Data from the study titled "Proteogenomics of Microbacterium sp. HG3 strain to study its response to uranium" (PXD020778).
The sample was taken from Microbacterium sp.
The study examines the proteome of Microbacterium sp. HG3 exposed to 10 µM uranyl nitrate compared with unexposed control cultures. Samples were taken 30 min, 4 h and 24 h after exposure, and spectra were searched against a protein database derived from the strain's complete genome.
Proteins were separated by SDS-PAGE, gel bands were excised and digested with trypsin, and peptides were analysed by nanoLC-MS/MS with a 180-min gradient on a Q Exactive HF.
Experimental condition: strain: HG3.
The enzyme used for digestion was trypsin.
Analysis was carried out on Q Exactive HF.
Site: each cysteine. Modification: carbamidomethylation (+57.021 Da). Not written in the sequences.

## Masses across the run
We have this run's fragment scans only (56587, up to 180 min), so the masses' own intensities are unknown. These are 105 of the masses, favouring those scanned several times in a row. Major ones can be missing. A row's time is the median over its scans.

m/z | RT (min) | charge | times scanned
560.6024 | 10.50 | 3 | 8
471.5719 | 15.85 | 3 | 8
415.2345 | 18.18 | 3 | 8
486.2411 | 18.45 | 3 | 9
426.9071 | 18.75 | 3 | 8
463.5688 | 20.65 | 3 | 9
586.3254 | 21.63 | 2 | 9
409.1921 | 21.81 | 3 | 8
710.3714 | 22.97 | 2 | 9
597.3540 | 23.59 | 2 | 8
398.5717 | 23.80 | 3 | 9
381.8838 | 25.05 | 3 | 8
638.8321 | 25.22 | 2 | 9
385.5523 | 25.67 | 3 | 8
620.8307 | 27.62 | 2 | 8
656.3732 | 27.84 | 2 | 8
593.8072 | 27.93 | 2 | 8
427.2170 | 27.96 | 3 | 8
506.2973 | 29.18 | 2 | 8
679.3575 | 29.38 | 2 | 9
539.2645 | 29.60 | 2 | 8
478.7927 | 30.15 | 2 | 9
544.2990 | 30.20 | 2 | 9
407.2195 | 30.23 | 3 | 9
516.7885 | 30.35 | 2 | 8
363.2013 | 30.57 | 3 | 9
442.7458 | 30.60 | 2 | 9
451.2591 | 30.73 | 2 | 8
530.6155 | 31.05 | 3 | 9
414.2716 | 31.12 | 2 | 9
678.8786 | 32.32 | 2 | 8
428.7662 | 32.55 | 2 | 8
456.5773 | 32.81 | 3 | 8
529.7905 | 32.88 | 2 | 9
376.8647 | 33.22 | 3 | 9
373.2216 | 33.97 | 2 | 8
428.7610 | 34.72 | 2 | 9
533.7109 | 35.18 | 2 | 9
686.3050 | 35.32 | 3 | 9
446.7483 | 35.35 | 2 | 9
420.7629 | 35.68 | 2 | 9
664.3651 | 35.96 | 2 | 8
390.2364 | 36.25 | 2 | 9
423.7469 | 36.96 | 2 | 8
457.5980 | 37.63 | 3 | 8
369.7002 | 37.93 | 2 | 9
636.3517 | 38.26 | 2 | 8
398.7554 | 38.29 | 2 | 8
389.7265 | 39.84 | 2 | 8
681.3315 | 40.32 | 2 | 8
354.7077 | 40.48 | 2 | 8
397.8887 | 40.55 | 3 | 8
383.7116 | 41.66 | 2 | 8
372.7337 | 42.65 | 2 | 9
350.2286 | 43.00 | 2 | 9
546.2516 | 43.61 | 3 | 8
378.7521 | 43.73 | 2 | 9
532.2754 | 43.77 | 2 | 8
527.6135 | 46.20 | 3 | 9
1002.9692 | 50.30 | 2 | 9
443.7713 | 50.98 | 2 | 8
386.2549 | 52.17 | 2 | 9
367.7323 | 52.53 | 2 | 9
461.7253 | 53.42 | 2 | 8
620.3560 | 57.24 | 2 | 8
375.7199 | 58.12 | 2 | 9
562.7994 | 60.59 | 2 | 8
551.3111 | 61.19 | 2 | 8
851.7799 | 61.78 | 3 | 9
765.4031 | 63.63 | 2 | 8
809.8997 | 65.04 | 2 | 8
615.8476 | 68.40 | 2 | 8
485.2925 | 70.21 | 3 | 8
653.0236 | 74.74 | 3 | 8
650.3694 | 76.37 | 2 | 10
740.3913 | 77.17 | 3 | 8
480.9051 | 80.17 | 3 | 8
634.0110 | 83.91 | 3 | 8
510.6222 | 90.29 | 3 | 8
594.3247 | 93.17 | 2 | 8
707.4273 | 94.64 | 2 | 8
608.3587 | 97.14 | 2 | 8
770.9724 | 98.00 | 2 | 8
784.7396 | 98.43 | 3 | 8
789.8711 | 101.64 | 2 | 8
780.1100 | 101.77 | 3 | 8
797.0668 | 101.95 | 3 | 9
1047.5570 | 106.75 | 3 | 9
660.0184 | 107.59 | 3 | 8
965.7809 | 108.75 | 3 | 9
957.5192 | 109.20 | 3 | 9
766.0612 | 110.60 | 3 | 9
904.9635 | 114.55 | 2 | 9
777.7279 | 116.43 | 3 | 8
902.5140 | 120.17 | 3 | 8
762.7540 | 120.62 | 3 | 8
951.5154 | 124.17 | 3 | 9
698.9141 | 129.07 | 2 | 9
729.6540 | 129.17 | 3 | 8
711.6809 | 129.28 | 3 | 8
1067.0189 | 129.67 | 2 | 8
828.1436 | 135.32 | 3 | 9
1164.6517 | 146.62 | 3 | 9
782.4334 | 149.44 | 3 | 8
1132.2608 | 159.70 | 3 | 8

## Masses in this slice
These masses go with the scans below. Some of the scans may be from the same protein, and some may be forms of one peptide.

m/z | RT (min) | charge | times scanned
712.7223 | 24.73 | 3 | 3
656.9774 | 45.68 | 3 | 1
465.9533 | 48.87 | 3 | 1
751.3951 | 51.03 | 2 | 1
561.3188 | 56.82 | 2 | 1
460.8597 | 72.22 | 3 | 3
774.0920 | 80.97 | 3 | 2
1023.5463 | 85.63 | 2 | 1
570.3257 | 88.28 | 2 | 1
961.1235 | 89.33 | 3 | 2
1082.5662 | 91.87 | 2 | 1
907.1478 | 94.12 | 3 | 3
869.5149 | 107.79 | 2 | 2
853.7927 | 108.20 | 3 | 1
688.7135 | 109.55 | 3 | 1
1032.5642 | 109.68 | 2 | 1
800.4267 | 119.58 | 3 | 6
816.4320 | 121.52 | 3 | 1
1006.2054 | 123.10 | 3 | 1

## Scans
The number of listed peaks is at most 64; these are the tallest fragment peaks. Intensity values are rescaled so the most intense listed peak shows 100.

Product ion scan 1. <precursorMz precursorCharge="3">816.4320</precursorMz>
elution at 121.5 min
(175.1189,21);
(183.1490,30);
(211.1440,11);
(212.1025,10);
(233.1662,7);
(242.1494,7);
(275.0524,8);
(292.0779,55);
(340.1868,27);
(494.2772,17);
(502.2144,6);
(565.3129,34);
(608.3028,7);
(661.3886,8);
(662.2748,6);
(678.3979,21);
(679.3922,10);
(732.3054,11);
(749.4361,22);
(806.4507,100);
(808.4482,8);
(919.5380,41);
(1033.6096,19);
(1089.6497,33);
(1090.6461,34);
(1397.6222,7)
Matches: not identified

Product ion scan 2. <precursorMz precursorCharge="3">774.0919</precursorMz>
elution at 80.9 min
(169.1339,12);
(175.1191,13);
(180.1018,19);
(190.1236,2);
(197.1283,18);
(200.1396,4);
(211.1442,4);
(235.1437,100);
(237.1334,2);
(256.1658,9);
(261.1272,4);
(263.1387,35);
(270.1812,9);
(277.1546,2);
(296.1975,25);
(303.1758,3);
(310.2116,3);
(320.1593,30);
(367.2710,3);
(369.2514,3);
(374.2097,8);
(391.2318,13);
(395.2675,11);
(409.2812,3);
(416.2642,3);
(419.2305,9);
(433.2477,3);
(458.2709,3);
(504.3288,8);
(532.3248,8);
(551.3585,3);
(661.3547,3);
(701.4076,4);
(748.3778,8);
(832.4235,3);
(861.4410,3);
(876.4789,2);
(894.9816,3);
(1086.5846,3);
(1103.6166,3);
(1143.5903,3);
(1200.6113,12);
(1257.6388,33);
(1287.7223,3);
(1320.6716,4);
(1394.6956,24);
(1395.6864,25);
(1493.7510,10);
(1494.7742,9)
Matches:
  YVGVLPVVVHGGGPQISNMLQR, probability 0.99
Annotation: a(2) 235.1437, b(2) 263.1387, y(12) 1257.6388, b(3) 320.1593, int PVV 296.1975, y(13) 1394.6956, int PV 197.1283, y(1) 175.1191, a(4) 391.2318, int PV-CO 169.1339, y(11) 1200.6113, int PVVV 395.2675, y(14) 1493.7510, int VGV 256.1658, b(4) 419.2305, int GVL 270.1812, y(6) 748.3778, b(10)²⁺ 532.3248, int LP 211.1442, y(9) 1086.5846, int VLPV 409.2812, int VGVL 369.2514, int VLP 310.2116, y(10) 1143.5903, y(3) 416.2642, y(2) 303.1758, y(5) 661.3547, y(17)²⁺ 894.9816, int VH 237.1334

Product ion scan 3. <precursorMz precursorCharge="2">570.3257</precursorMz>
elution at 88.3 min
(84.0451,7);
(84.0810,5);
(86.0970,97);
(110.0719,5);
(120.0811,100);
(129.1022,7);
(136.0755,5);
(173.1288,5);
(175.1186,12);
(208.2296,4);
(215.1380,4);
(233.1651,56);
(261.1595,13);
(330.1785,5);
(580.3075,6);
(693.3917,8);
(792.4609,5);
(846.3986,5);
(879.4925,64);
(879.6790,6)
Matches:
  FISVLELYR, probability 0.99
Protein: Segregation and condensation protein A (PWF71_06100, A0AAJ5VDE3, Microbacterium maritypicum)
Annotation: immonium F 120.0811, immonium L/I 86.0970, y(7) 879.4925, a(2) 233.1651, b(2) 261.1595, y(1) 175.1186, y(5) 693.3917, immonium E-H2O 84.0451, y(4) 580.3075, y(6) 792.4609, immonium Y 136.0755, b(3)-H2O 330.1785

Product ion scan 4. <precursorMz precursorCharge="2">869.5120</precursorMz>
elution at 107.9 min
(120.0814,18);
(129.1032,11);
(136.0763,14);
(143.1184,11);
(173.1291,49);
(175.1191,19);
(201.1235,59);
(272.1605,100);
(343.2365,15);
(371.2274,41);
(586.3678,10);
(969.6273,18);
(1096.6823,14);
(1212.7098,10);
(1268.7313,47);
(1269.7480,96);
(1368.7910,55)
Matches:
  TVAVVGDGAVGLLGVLAAR, probability 0.90
Annotation: b(3) 272.1605, b(2) 201.1235, a(2) 173.1291, y(14) 1268.7313, b(4) 371.2274, y(1) 175.1191, a(4) 343.2365, y(12) 1096.6823, y(6) 586.3678

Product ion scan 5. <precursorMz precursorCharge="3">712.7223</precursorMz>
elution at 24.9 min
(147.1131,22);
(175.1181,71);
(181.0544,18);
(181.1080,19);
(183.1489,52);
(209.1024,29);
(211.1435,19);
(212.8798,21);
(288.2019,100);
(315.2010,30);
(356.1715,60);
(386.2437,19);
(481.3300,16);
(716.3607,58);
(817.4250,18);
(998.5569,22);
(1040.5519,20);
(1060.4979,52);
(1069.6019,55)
Matches:
  RKPVPIVTGQGDATGQAGDLR, probability 0.90
Annotation: y(2) 288.2019, y(1) 175.1181, y(7) 716.3607, int PI-CO 183.1489, y(11) 1060.4979, int PI 211.1435, y(8) 817.4250, b(4) 481.3300

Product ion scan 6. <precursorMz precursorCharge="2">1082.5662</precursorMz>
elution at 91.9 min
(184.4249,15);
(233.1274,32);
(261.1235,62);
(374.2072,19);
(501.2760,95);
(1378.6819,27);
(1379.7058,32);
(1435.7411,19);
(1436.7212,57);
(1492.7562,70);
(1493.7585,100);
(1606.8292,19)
Matches:
  LGQPYIGGPTAFSFNIPTQR, probability 0.60
  anything else, probability 0.40
Annotation: y(14) iso1 1493.7585, y(4) 501.2760, y(14) 1492.7562, int PY 261.1235, b(14) 1436.7212, int PY-CO 233.1274, y(13) 1435.7411, int PYI 374.2072

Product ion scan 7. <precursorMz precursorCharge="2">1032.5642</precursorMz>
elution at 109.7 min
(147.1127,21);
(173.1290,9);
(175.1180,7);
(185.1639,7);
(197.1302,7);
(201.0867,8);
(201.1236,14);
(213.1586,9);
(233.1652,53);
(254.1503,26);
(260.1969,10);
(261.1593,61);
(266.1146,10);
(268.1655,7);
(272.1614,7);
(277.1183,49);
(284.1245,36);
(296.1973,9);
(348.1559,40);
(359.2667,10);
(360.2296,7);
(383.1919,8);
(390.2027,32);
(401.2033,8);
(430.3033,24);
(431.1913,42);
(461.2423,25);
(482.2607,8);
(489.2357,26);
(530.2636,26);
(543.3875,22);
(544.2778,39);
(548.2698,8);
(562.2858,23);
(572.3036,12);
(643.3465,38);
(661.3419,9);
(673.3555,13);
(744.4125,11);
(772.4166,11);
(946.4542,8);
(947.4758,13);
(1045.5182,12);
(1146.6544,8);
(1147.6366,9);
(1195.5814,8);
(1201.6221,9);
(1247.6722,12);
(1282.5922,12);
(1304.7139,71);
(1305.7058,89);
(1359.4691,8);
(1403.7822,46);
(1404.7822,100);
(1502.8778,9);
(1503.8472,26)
Matches:
  IFEATVVGTDPIYDLAVIK, probability 0.99
Protein: PDZ domain-containing protein (F6W70_05680, A0AAD3ZZU9, Microbacterium maritypicum)
Annotation: y(12) iso1 1305.7058, y(12) 1304.7139, b(2) 261.1593, a(2) 233.1652, int FE 277.1183, y(13) 1403.7822, int FEA 348.1559, b(5)-H2O 544.2778, b(6)-H2O 643.3465, b(3) 390.2027, int ATV-H2O 254.1503, int DPIY 489.2357, b(4) 461.2423, y(4) 430.3033, b(5) 562.2858, y(5) 543.3875, y(1) 147.1127, int TV 201.1236, int PIYDLA 673.3555, y(3) 359.2667, y(2) 260.1969, int VI 213.1586, int TV-CO 173.1290, int EA 201.0867, y(10) 1146.6544, int EATV 401.2033, int ATV 272.1614, int VI-CO 185.1639

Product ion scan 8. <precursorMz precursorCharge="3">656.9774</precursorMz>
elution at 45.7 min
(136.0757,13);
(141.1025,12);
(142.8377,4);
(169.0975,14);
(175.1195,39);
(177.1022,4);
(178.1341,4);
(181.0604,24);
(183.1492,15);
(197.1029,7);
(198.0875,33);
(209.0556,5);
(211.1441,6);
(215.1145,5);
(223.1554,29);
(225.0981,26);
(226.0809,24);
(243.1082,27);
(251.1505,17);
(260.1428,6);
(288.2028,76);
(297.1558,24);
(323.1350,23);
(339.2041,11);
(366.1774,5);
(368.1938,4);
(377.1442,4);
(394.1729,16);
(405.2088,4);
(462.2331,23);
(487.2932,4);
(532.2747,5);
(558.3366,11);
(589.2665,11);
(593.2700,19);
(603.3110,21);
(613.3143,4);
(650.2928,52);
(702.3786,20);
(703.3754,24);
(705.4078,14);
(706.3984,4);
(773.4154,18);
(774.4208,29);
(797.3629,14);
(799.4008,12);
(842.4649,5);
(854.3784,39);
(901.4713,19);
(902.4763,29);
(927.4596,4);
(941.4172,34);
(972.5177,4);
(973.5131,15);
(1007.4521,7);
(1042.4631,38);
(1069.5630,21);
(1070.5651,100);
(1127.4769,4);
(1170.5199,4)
Matches:
  MKEEAPLQTSGFGMGTER, probability 0.99
Annotation: y(6) 650.2928, y(8) 854.3784, y(1) 175.1195, y(10) 1042.4631, y(9) 941.4172, y(4) 462.2331, y(5) 593.2700, y(7) 797.3629, b(7) 799.4008, b(5) 589.2665, int PLQ 339.2041, b(2) 260.1428, y(3) 405.2088, y(11) 1170.5199, b(8) 927.4596
Likely co-fragmented peptide: QNPAQAVAEDIR (2+, m/z 656.33): b(2) 243.1082, y(2) 288.2028, y(4) 532.2747, y(5) 603.3110, y(6) 702.3786, y(7) 773.4154, y(8) 901.4713, y(9) 972.5177, y(10) 1069.5630

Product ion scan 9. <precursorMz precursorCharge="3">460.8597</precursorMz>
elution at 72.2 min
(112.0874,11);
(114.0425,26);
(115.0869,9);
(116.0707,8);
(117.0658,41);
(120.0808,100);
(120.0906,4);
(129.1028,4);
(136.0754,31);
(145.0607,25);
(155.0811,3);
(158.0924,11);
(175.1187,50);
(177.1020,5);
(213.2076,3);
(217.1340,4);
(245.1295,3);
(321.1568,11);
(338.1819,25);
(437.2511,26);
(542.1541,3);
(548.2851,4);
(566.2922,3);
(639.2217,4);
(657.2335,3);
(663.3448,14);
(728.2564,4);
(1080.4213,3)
Matches: not identified

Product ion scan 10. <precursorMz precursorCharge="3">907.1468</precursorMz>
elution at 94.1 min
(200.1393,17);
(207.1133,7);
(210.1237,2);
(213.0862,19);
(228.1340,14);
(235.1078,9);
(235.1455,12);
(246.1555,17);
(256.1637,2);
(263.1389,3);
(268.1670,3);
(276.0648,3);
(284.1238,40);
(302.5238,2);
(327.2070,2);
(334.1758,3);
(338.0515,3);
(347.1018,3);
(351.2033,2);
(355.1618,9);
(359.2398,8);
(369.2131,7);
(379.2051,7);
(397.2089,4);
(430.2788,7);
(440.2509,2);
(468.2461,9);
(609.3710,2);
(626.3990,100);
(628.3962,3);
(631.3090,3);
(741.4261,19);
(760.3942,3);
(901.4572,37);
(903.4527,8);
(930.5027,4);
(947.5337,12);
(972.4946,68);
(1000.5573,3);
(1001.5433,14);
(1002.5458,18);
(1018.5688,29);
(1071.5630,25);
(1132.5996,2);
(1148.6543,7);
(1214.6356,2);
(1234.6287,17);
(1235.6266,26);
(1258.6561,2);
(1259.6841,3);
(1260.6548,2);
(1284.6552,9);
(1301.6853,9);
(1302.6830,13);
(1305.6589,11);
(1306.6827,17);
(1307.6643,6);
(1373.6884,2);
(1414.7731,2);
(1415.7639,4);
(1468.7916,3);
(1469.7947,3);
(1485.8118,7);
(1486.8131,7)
Matches:
  QVVEAIHGLAPDAIAYVACDPVALAR, probability 0.99
Annotation: y(6) 626.3990, y(9) 972.4946, int APD 284.1238, y(8) 901.4572, b(10) 1018.5688, y(11) iso1 1235.6266, y(10) 1071.5630, int PD 213.0862, y(7) 741.4261, a(2) 200.1393, y(2) 246.1555, y(11) 1234.6287, b(10)-NH3 1001.5433, b(2) 228.1340, b(13) iso1 1302.6830, int YV-CO 235.1455, b(9) 947.5337, y(12) 1305.6589, int AY 235.1078, int PDAIA 468.2461, b(13)-NH3 1284.6552, int APDA 355.1618, b(13) 1301.6853, y(3) 359.2398, y(4) 430.2788, b(15) iso1 1486.8131, int AY-CO 207.1133, b(15) 1485.8118, b(9)-NH3 930.5027, int LAPD 397.2089, int AYV 334.1758, b(7)-NH3 760.3942, int PVA 268.1670, b(15)-NH3 iso1 1469.7947, b(10)-H2O 1000.5573, b(15)-NH3 1468.7916, int PDAIAY 631.3090, int ACD 347.1018, int YV 263.1389, int CD 276.0648, y(22)²⁺ 1132.5996, b(14) 1414.7731, b(2)-H2O 210.1237, int AIA 256.1637, b(3) 327.2070, y(6)-NH3 609.3710

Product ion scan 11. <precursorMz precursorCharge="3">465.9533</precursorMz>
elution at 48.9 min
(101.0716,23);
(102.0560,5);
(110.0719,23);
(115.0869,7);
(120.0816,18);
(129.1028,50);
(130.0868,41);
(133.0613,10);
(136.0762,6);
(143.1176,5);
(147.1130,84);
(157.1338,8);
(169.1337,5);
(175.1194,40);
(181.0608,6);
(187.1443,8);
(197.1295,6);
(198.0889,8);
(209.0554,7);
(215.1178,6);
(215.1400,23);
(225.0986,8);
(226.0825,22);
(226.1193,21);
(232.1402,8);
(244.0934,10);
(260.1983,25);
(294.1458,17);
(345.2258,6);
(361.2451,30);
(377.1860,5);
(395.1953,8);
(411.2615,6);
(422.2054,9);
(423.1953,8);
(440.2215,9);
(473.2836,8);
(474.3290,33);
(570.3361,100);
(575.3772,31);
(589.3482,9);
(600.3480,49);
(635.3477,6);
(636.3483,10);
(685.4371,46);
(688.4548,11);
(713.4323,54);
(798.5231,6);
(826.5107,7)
Matches:
  RLTATGILPQVAR, probability 0.99
Annotation: y(5) 570.3361, b(7) 713.4323, b(6) 600.3480, a(7) 685.4371, y(1) 175.1194, immonium Q 101.0716, y(4) 473.2836, b(8) 826.5107, a(8) 798.5231, y(3) 345.2258

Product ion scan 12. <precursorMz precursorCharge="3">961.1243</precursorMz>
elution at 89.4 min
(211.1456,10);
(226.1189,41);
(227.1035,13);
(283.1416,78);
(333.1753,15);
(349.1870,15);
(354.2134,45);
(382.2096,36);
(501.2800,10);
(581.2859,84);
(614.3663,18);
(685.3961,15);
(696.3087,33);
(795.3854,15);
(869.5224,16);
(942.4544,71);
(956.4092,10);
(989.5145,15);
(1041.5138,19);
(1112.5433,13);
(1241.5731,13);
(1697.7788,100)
Matches:
  GPQVFSGYYGKPEETEAVFVDGWYR, probability 0.90
Protein: AMP-binding protein (F6W70_07820, A0AAD3X6T0, Microbacterium maritypicum)
Annotation: y(14) 1697.7788, y(4) 581.2859, b(3) 283.1416, y(7) 942.4544, a(4) 354.2134, int PQ 226.1189, b(4) 382.2096, y(5) 696.3087, y(8) 1041.5138, int YGK 349.1870, y(6) 795.3854, int PE 227.1035, y(9) 1112.5433, y(10) 1241.5731

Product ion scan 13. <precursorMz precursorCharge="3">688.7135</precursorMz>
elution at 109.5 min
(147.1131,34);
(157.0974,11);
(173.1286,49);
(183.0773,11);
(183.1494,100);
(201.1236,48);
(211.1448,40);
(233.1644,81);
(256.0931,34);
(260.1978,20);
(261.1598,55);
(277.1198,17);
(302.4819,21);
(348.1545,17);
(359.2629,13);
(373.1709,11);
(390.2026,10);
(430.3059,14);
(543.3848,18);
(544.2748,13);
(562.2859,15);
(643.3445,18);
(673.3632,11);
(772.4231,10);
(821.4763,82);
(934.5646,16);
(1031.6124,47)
Same neutral mass as scan 7, in a different charge state and at about the same time. The peaks in common include that scan's b(2), b(3), b(5), y(1), y(2), y(3), y(4) and y(5).
Matches:
  IFEATVVGTDPIYDLAVIK, probability 0.99
Protein: PDZ domain-containing protein (F6W70_05680, A0AAD3ZZU9, Microbacterium maritypicum)
Annotation: int PI-CO 183.1494, y(7) 821.4763, a(2) 233.1644, b(2) 261.1598, int TV-CO 173.1286, int TV 201.1236, y(9) 1031.6124, int PI 211.1448, y(1) 147.1131, y(2) 260.1978, y(5) 543.3848, b(6)-H2O 643.3445, int FE 277.1198, int FEA 348.1545, y(8) 934.5646, b(5) 562.2859, y(4) 430.3059, y(3) 359.2629, b(5)-H2O 544.2748, int VG 157.0974, int VGTD 373.1709, b(3) 390.2026

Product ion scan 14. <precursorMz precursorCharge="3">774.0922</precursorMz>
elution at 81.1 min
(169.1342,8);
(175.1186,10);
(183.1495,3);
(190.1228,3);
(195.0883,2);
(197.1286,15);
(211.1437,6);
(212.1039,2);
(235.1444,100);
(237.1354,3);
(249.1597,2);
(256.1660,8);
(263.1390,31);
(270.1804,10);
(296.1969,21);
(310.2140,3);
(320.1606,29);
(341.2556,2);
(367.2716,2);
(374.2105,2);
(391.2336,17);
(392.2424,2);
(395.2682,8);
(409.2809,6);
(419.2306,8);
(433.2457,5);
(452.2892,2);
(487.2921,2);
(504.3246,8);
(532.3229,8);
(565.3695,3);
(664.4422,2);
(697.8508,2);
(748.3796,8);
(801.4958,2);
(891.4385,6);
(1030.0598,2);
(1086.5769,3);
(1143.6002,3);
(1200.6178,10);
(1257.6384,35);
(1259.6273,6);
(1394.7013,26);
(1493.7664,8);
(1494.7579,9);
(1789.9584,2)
Same precursor as scan 2 and at about the same time. Shared peaks include scan 2's y(1), y(6), y(9), y(10), y(11), y(12), y(13) and y(14).
Matches:
  YVGVLPVVVHGGGPQISNMLQR, probability 0.99
Annotation: a(2) 235.1444, y(12) 1257.6384, b(2) 263.1390, b(3) 320.1606, y(13) 1394.7013, int PVV 296.1969, a(4) 391.2336, int PV 197.1286, y(1) 175.1186, int GVL 270.1804, y(11) 1200.6178, y(14) iso1 1494.7579, int VGV 256.1660, y(14) 1493.7664, int PVVV 395.2682, y(6) 748.3796, int PV-CO 169.1342, b(4) 419.2306, int PVVVH 532.3229, int LP 211.1437, int VLPV 409.2809, y(10) 1143.6002, int VLP 310.2140, y(9) 1086.5769, int VH 237.1354, int LP-CO 183.1495, int HG 195.0883, int GGP 212.1039, y(13)²⁺ 697.8508

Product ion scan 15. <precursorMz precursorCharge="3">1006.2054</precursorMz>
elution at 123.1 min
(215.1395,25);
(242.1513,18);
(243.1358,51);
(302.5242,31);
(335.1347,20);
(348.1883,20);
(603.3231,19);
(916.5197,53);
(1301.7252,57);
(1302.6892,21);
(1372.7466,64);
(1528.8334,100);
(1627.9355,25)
Matches:
  LENGYTLDELGALVGVAGSQLSLIENGKR, probability 0.90
Annotation: y(15) 1528.8334, y(13) 1372.7466, y(12) 1301.7252, y(8) 916.5197, b(2) 243.1358, y(16) 1627.9355, a(2) 215.1395, int NGY 335.1347, y(5) 603.3231, int QL 242.1513

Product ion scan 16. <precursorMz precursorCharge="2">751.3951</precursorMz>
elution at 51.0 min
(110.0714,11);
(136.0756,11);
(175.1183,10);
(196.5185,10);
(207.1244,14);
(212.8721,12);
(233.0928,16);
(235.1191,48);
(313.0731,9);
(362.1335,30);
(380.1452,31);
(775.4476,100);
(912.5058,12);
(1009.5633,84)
Matches:
  YSELPHPAYVLGR, probability 0.90
Protein: DUF262 domain-containing protein (PWF71_07480, A0AAJ5VE26, Microbacterium maritypicum)
Annotation: y(7) 775.4476, y(9) 1009.5633, int PH 235.1191, b(3) 380.1452, b(3)-H2O 362.1335, b(2)-H2O 233.0928, int PH-CO 207.1244, y(8) 912.5058, immonium Y 136.0756, immonium H 110.0714, y(1) 175.1183

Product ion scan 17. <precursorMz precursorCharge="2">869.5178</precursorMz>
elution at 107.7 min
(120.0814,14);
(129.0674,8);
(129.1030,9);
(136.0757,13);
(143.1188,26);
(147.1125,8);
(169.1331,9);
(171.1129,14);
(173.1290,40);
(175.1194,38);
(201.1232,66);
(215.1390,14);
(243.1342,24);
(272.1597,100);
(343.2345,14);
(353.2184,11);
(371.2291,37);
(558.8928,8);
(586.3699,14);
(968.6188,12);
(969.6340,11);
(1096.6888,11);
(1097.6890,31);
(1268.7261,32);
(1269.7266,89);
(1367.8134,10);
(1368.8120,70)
The same precursor as scan 4 and at about the same time. Recurring here: that scan's b(2), b(3), b(4), y(1), y(6), y(12) and y(14).
Matches:
  TVAVVGDGAVGLLGVLAAR, probability 0.90
Annotation: b(3) 272.1597, b(2) 201.1232, a(2) 173.1290, y(1) 175.1194, b(4) 371.2291, y(14) 1268.7261, int VA-CO 143.1188, y(6) 586.3699, a(4) 343.2345, int VA 171.1129, y(10) 968.6188, y(12) 1096.6888, b(4)-H2O 353.2184, y(15) 1367.8134, int GA 129.0674

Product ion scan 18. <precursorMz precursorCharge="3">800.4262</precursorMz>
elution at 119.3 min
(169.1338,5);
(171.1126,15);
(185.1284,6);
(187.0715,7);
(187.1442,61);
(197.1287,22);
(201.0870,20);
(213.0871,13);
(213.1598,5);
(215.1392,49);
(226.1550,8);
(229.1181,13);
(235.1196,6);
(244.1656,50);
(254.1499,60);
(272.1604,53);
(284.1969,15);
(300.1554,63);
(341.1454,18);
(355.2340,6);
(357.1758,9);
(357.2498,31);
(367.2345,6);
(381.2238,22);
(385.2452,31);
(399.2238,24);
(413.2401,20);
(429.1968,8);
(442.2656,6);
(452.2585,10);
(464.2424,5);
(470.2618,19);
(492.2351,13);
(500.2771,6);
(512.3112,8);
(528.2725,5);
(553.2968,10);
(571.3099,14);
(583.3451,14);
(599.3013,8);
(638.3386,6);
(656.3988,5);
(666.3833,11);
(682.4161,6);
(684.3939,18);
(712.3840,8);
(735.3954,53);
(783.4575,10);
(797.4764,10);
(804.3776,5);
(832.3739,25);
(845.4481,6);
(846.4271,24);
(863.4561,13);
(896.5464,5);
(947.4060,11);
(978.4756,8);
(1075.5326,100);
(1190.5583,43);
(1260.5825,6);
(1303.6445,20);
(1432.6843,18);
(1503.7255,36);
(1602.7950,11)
Matches:
  ITGILDALVAEIDPDQPWAHPK, probability 0.99
Annotation: y(9) 1075.5326, int LDA 300.1554, a(2) 187.1442, b(3)-H2O 254.1499, y(6) 735.3954, b(3) 272.1604, y(2) 244.1656, b(2) 215.1392, y(10) 1190.5583, y(13) 1503.7255, a(4) 357.2498, b(4) 385.2452, int GILD 399.2238, y(7)-NH3 846.4271, b(2)-H2O 197.1287, y(3) 381.2238, y(11) 1303.6445, int ILDA 413.2401, int AE 201.0870, b(7) 684.3939, int PDQ 341.1454, y(12) 1432.6843, int GI 171.1126, int GIL 284.1969, int LD 229.1181, y(7) 863.4561, int DP 213.0871, int PWAH 492.2351, y(14) 1602.7950, b(7)-H2O 666.3833, y(4) 452.2585, b(8) 797.4764, int AEID 429.1968, y(8) 978.4756, y(2)-H2O 226.1550, int DA 187.0715, b(4)-H2O 367.2345, int AL 185.1284, int HP 235.1196, y(5) 638.3386, int ALVA 355.2340, int LV 213.1598, a(7) 656.3988, b(9) 896.5464

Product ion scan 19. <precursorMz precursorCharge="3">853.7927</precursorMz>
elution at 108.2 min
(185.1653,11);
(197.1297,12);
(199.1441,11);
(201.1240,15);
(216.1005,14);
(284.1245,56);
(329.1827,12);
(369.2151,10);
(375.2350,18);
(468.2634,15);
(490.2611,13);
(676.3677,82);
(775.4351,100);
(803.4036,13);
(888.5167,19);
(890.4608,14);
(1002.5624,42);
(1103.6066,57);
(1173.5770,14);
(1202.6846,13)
Matches:
  VVSTVQEFPADLAVTNLVSVDVTR, probability 0.90
Protein: AMP-binding protein (F6W70_07820, A0AAD3X6T0, Microbacterium maritypicum)
Annotation: y(7) 775.4351, y(6) 676.3677, y(10) 1103.6066, int PAD 284.1245, y(9) 1002.5624, y(8) 888.5167, y(3) 375.2350, int TV 201.1240, b(8) 890.4608, b(11) 1173.5770, y(11) 1202.6846, y(4) 490.2611, int TVQ 329.1827, b(2) 199.1441, b(4)-H2O 369.2151

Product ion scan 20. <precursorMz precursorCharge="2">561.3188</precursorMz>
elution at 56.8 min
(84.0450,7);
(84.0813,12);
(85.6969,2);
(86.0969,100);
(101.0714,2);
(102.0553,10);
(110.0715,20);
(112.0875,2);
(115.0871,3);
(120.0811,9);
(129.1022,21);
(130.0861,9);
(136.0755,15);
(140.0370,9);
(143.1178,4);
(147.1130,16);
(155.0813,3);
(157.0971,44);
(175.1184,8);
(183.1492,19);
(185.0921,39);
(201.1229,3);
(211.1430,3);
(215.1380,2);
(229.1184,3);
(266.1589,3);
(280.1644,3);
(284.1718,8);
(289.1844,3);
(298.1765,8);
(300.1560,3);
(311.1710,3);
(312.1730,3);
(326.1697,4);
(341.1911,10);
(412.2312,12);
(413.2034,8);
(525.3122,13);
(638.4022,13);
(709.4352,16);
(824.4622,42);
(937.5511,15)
Matches:
  SPIDALLAGHK, probability 0.99
Protein: Transcriptional regulator (MLI01_10960, A0A4Y4B345, Microbacterium maritypicum)
Annotation: immonium L/I 86.0969, a(2) 157.0971, y(8) 824.4622, b(2) 185.0921, y(1)-H2O 129.1022, immonium H 110.0715, int PI-CO 183.1492, y(7) 709.4352, y(1) 147.1130, y(9) 937.5511, y(6) 638.4022, y(5) 525.3122, immonium K-NH3 84.0813, y(4) 412.2312, y(3) 341.1911, y(1)-NH3 130.0861, b(4) 413.2034, y(2) 284.1718, b(3) 298.1765, int PID 326.1697, int IDA 300.1560, y(2)-H2O 266.1589, b(3)-H2O 280.1644, int ID 229.1184, int PI 211.1430, int ID-CO 201.1229

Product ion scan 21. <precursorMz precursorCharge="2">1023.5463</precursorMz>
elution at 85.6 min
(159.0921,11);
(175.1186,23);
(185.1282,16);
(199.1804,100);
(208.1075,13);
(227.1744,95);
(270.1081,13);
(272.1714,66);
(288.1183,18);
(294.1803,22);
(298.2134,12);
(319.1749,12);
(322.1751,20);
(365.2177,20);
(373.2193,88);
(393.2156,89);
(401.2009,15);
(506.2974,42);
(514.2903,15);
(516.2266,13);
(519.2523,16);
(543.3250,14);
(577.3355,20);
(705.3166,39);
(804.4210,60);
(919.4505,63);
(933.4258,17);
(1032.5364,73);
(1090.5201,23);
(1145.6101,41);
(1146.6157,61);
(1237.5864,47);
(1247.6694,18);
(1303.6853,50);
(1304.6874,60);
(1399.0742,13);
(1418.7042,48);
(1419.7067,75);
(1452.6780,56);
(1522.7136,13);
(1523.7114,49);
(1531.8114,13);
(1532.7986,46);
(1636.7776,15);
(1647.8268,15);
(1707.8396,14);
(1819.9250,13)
Matches:
  LIATDLDGTLLDSSSAVTPR with an M+1 precursor, probability 0.99
Annotation: a(2) 199.1804, b(2) 227.1744, y(3) 373.2193, y(14) iso1 1419.7067, y(10) 1032.5364, y(2) 272.1714, y(9) 919.4505, y(11) iso1 1146.6157, y(8) 804.4210, y(13) iso1 1304.6874, y(13) 1303.6853, y(14) 1418.7042, y(11) 1145.6101, y(1) 175.1186, int ATD 288.1183, int IA 185.1282, b(5) 514.2903, int IATD 401.2009, y(5) 543.3250, int ATD-H2O 270.1081, y(15) 1531.8114, b(3) 298.2134

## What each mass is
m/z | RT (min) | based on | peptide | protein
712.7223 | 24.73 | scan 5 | RKPVPIVTGQGDATGQAGDLR | -
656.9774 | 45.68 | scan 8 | MKEEAPLQTSGFGMGTER | -
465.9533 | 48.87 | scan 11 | RLTATGILPQVAR | -
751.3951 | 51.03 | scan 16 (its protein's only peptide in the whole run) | YSELPHPAYVLGR | DUF262 domain-containing protein (A0AAJ5VE26) (rests on one peptide)
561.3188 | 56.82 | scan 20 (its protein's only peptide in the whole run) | SPIDALLAGHK | Transcriptional regulator (A0A4Y4B345) (rests on one peptide)
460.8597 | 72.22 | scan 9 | unknown | -
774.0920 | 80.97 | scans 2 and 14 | YVGVLPVVVHGGGPQISNMLQR | -
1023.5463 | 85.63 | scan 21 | LIATDLDGTLLDSSSAVTPR with an M+1 precursor | -
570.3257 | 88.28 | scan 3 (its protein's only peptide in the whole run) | FISVLELYR | Segregation and condensation protein A (A0AAJ5VDE3) (rests on one peptide)
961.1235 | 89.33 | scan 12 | GPQVFSGYYGKPEETEAVFVDGWYR | AMP-binding protein (A0AAD3X6T0)
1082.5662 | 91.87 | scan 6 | LGQPYIGGPTAFSFNIPTQR (uncertain) | -
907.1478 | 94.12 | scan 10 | QVVEAIHGLAPDAIAYVACDPVALAR | -
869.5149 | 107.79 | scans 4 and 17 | TVAVVGDGAVGLLGVLAAR | -
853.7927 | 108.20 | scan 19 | VVSTVQEFPADLAVTNLVSVDVTR | AMP-binding protein (A0AAD3X6T0)
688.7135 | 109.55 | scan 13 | IFEATVVGTDPIYDLAVIK | PDZ domain-containing protein (A0AAD3ZZU9)
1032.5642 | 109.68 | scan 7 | IFEATVVGTDPIYDLAVIK | PDZ domain-containing protein (A0AAD3ZZU9)
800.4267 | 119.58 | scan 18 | ITGILDALVAEIDPDQPWAHPK | -
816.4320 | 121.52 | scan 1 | unknown | -
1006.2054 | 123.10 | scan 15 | LENGYTLDELGALVGVAGSQLSLIENGKR | -

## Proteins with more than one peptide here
- Scans 12 and 19: 2 peptides of AMP-binding protein (F6W70_07820, A0AAD3X6T0, Microbacterium maritypicum). These scans cover residues 134-157 and 416-440 of its 566 residues.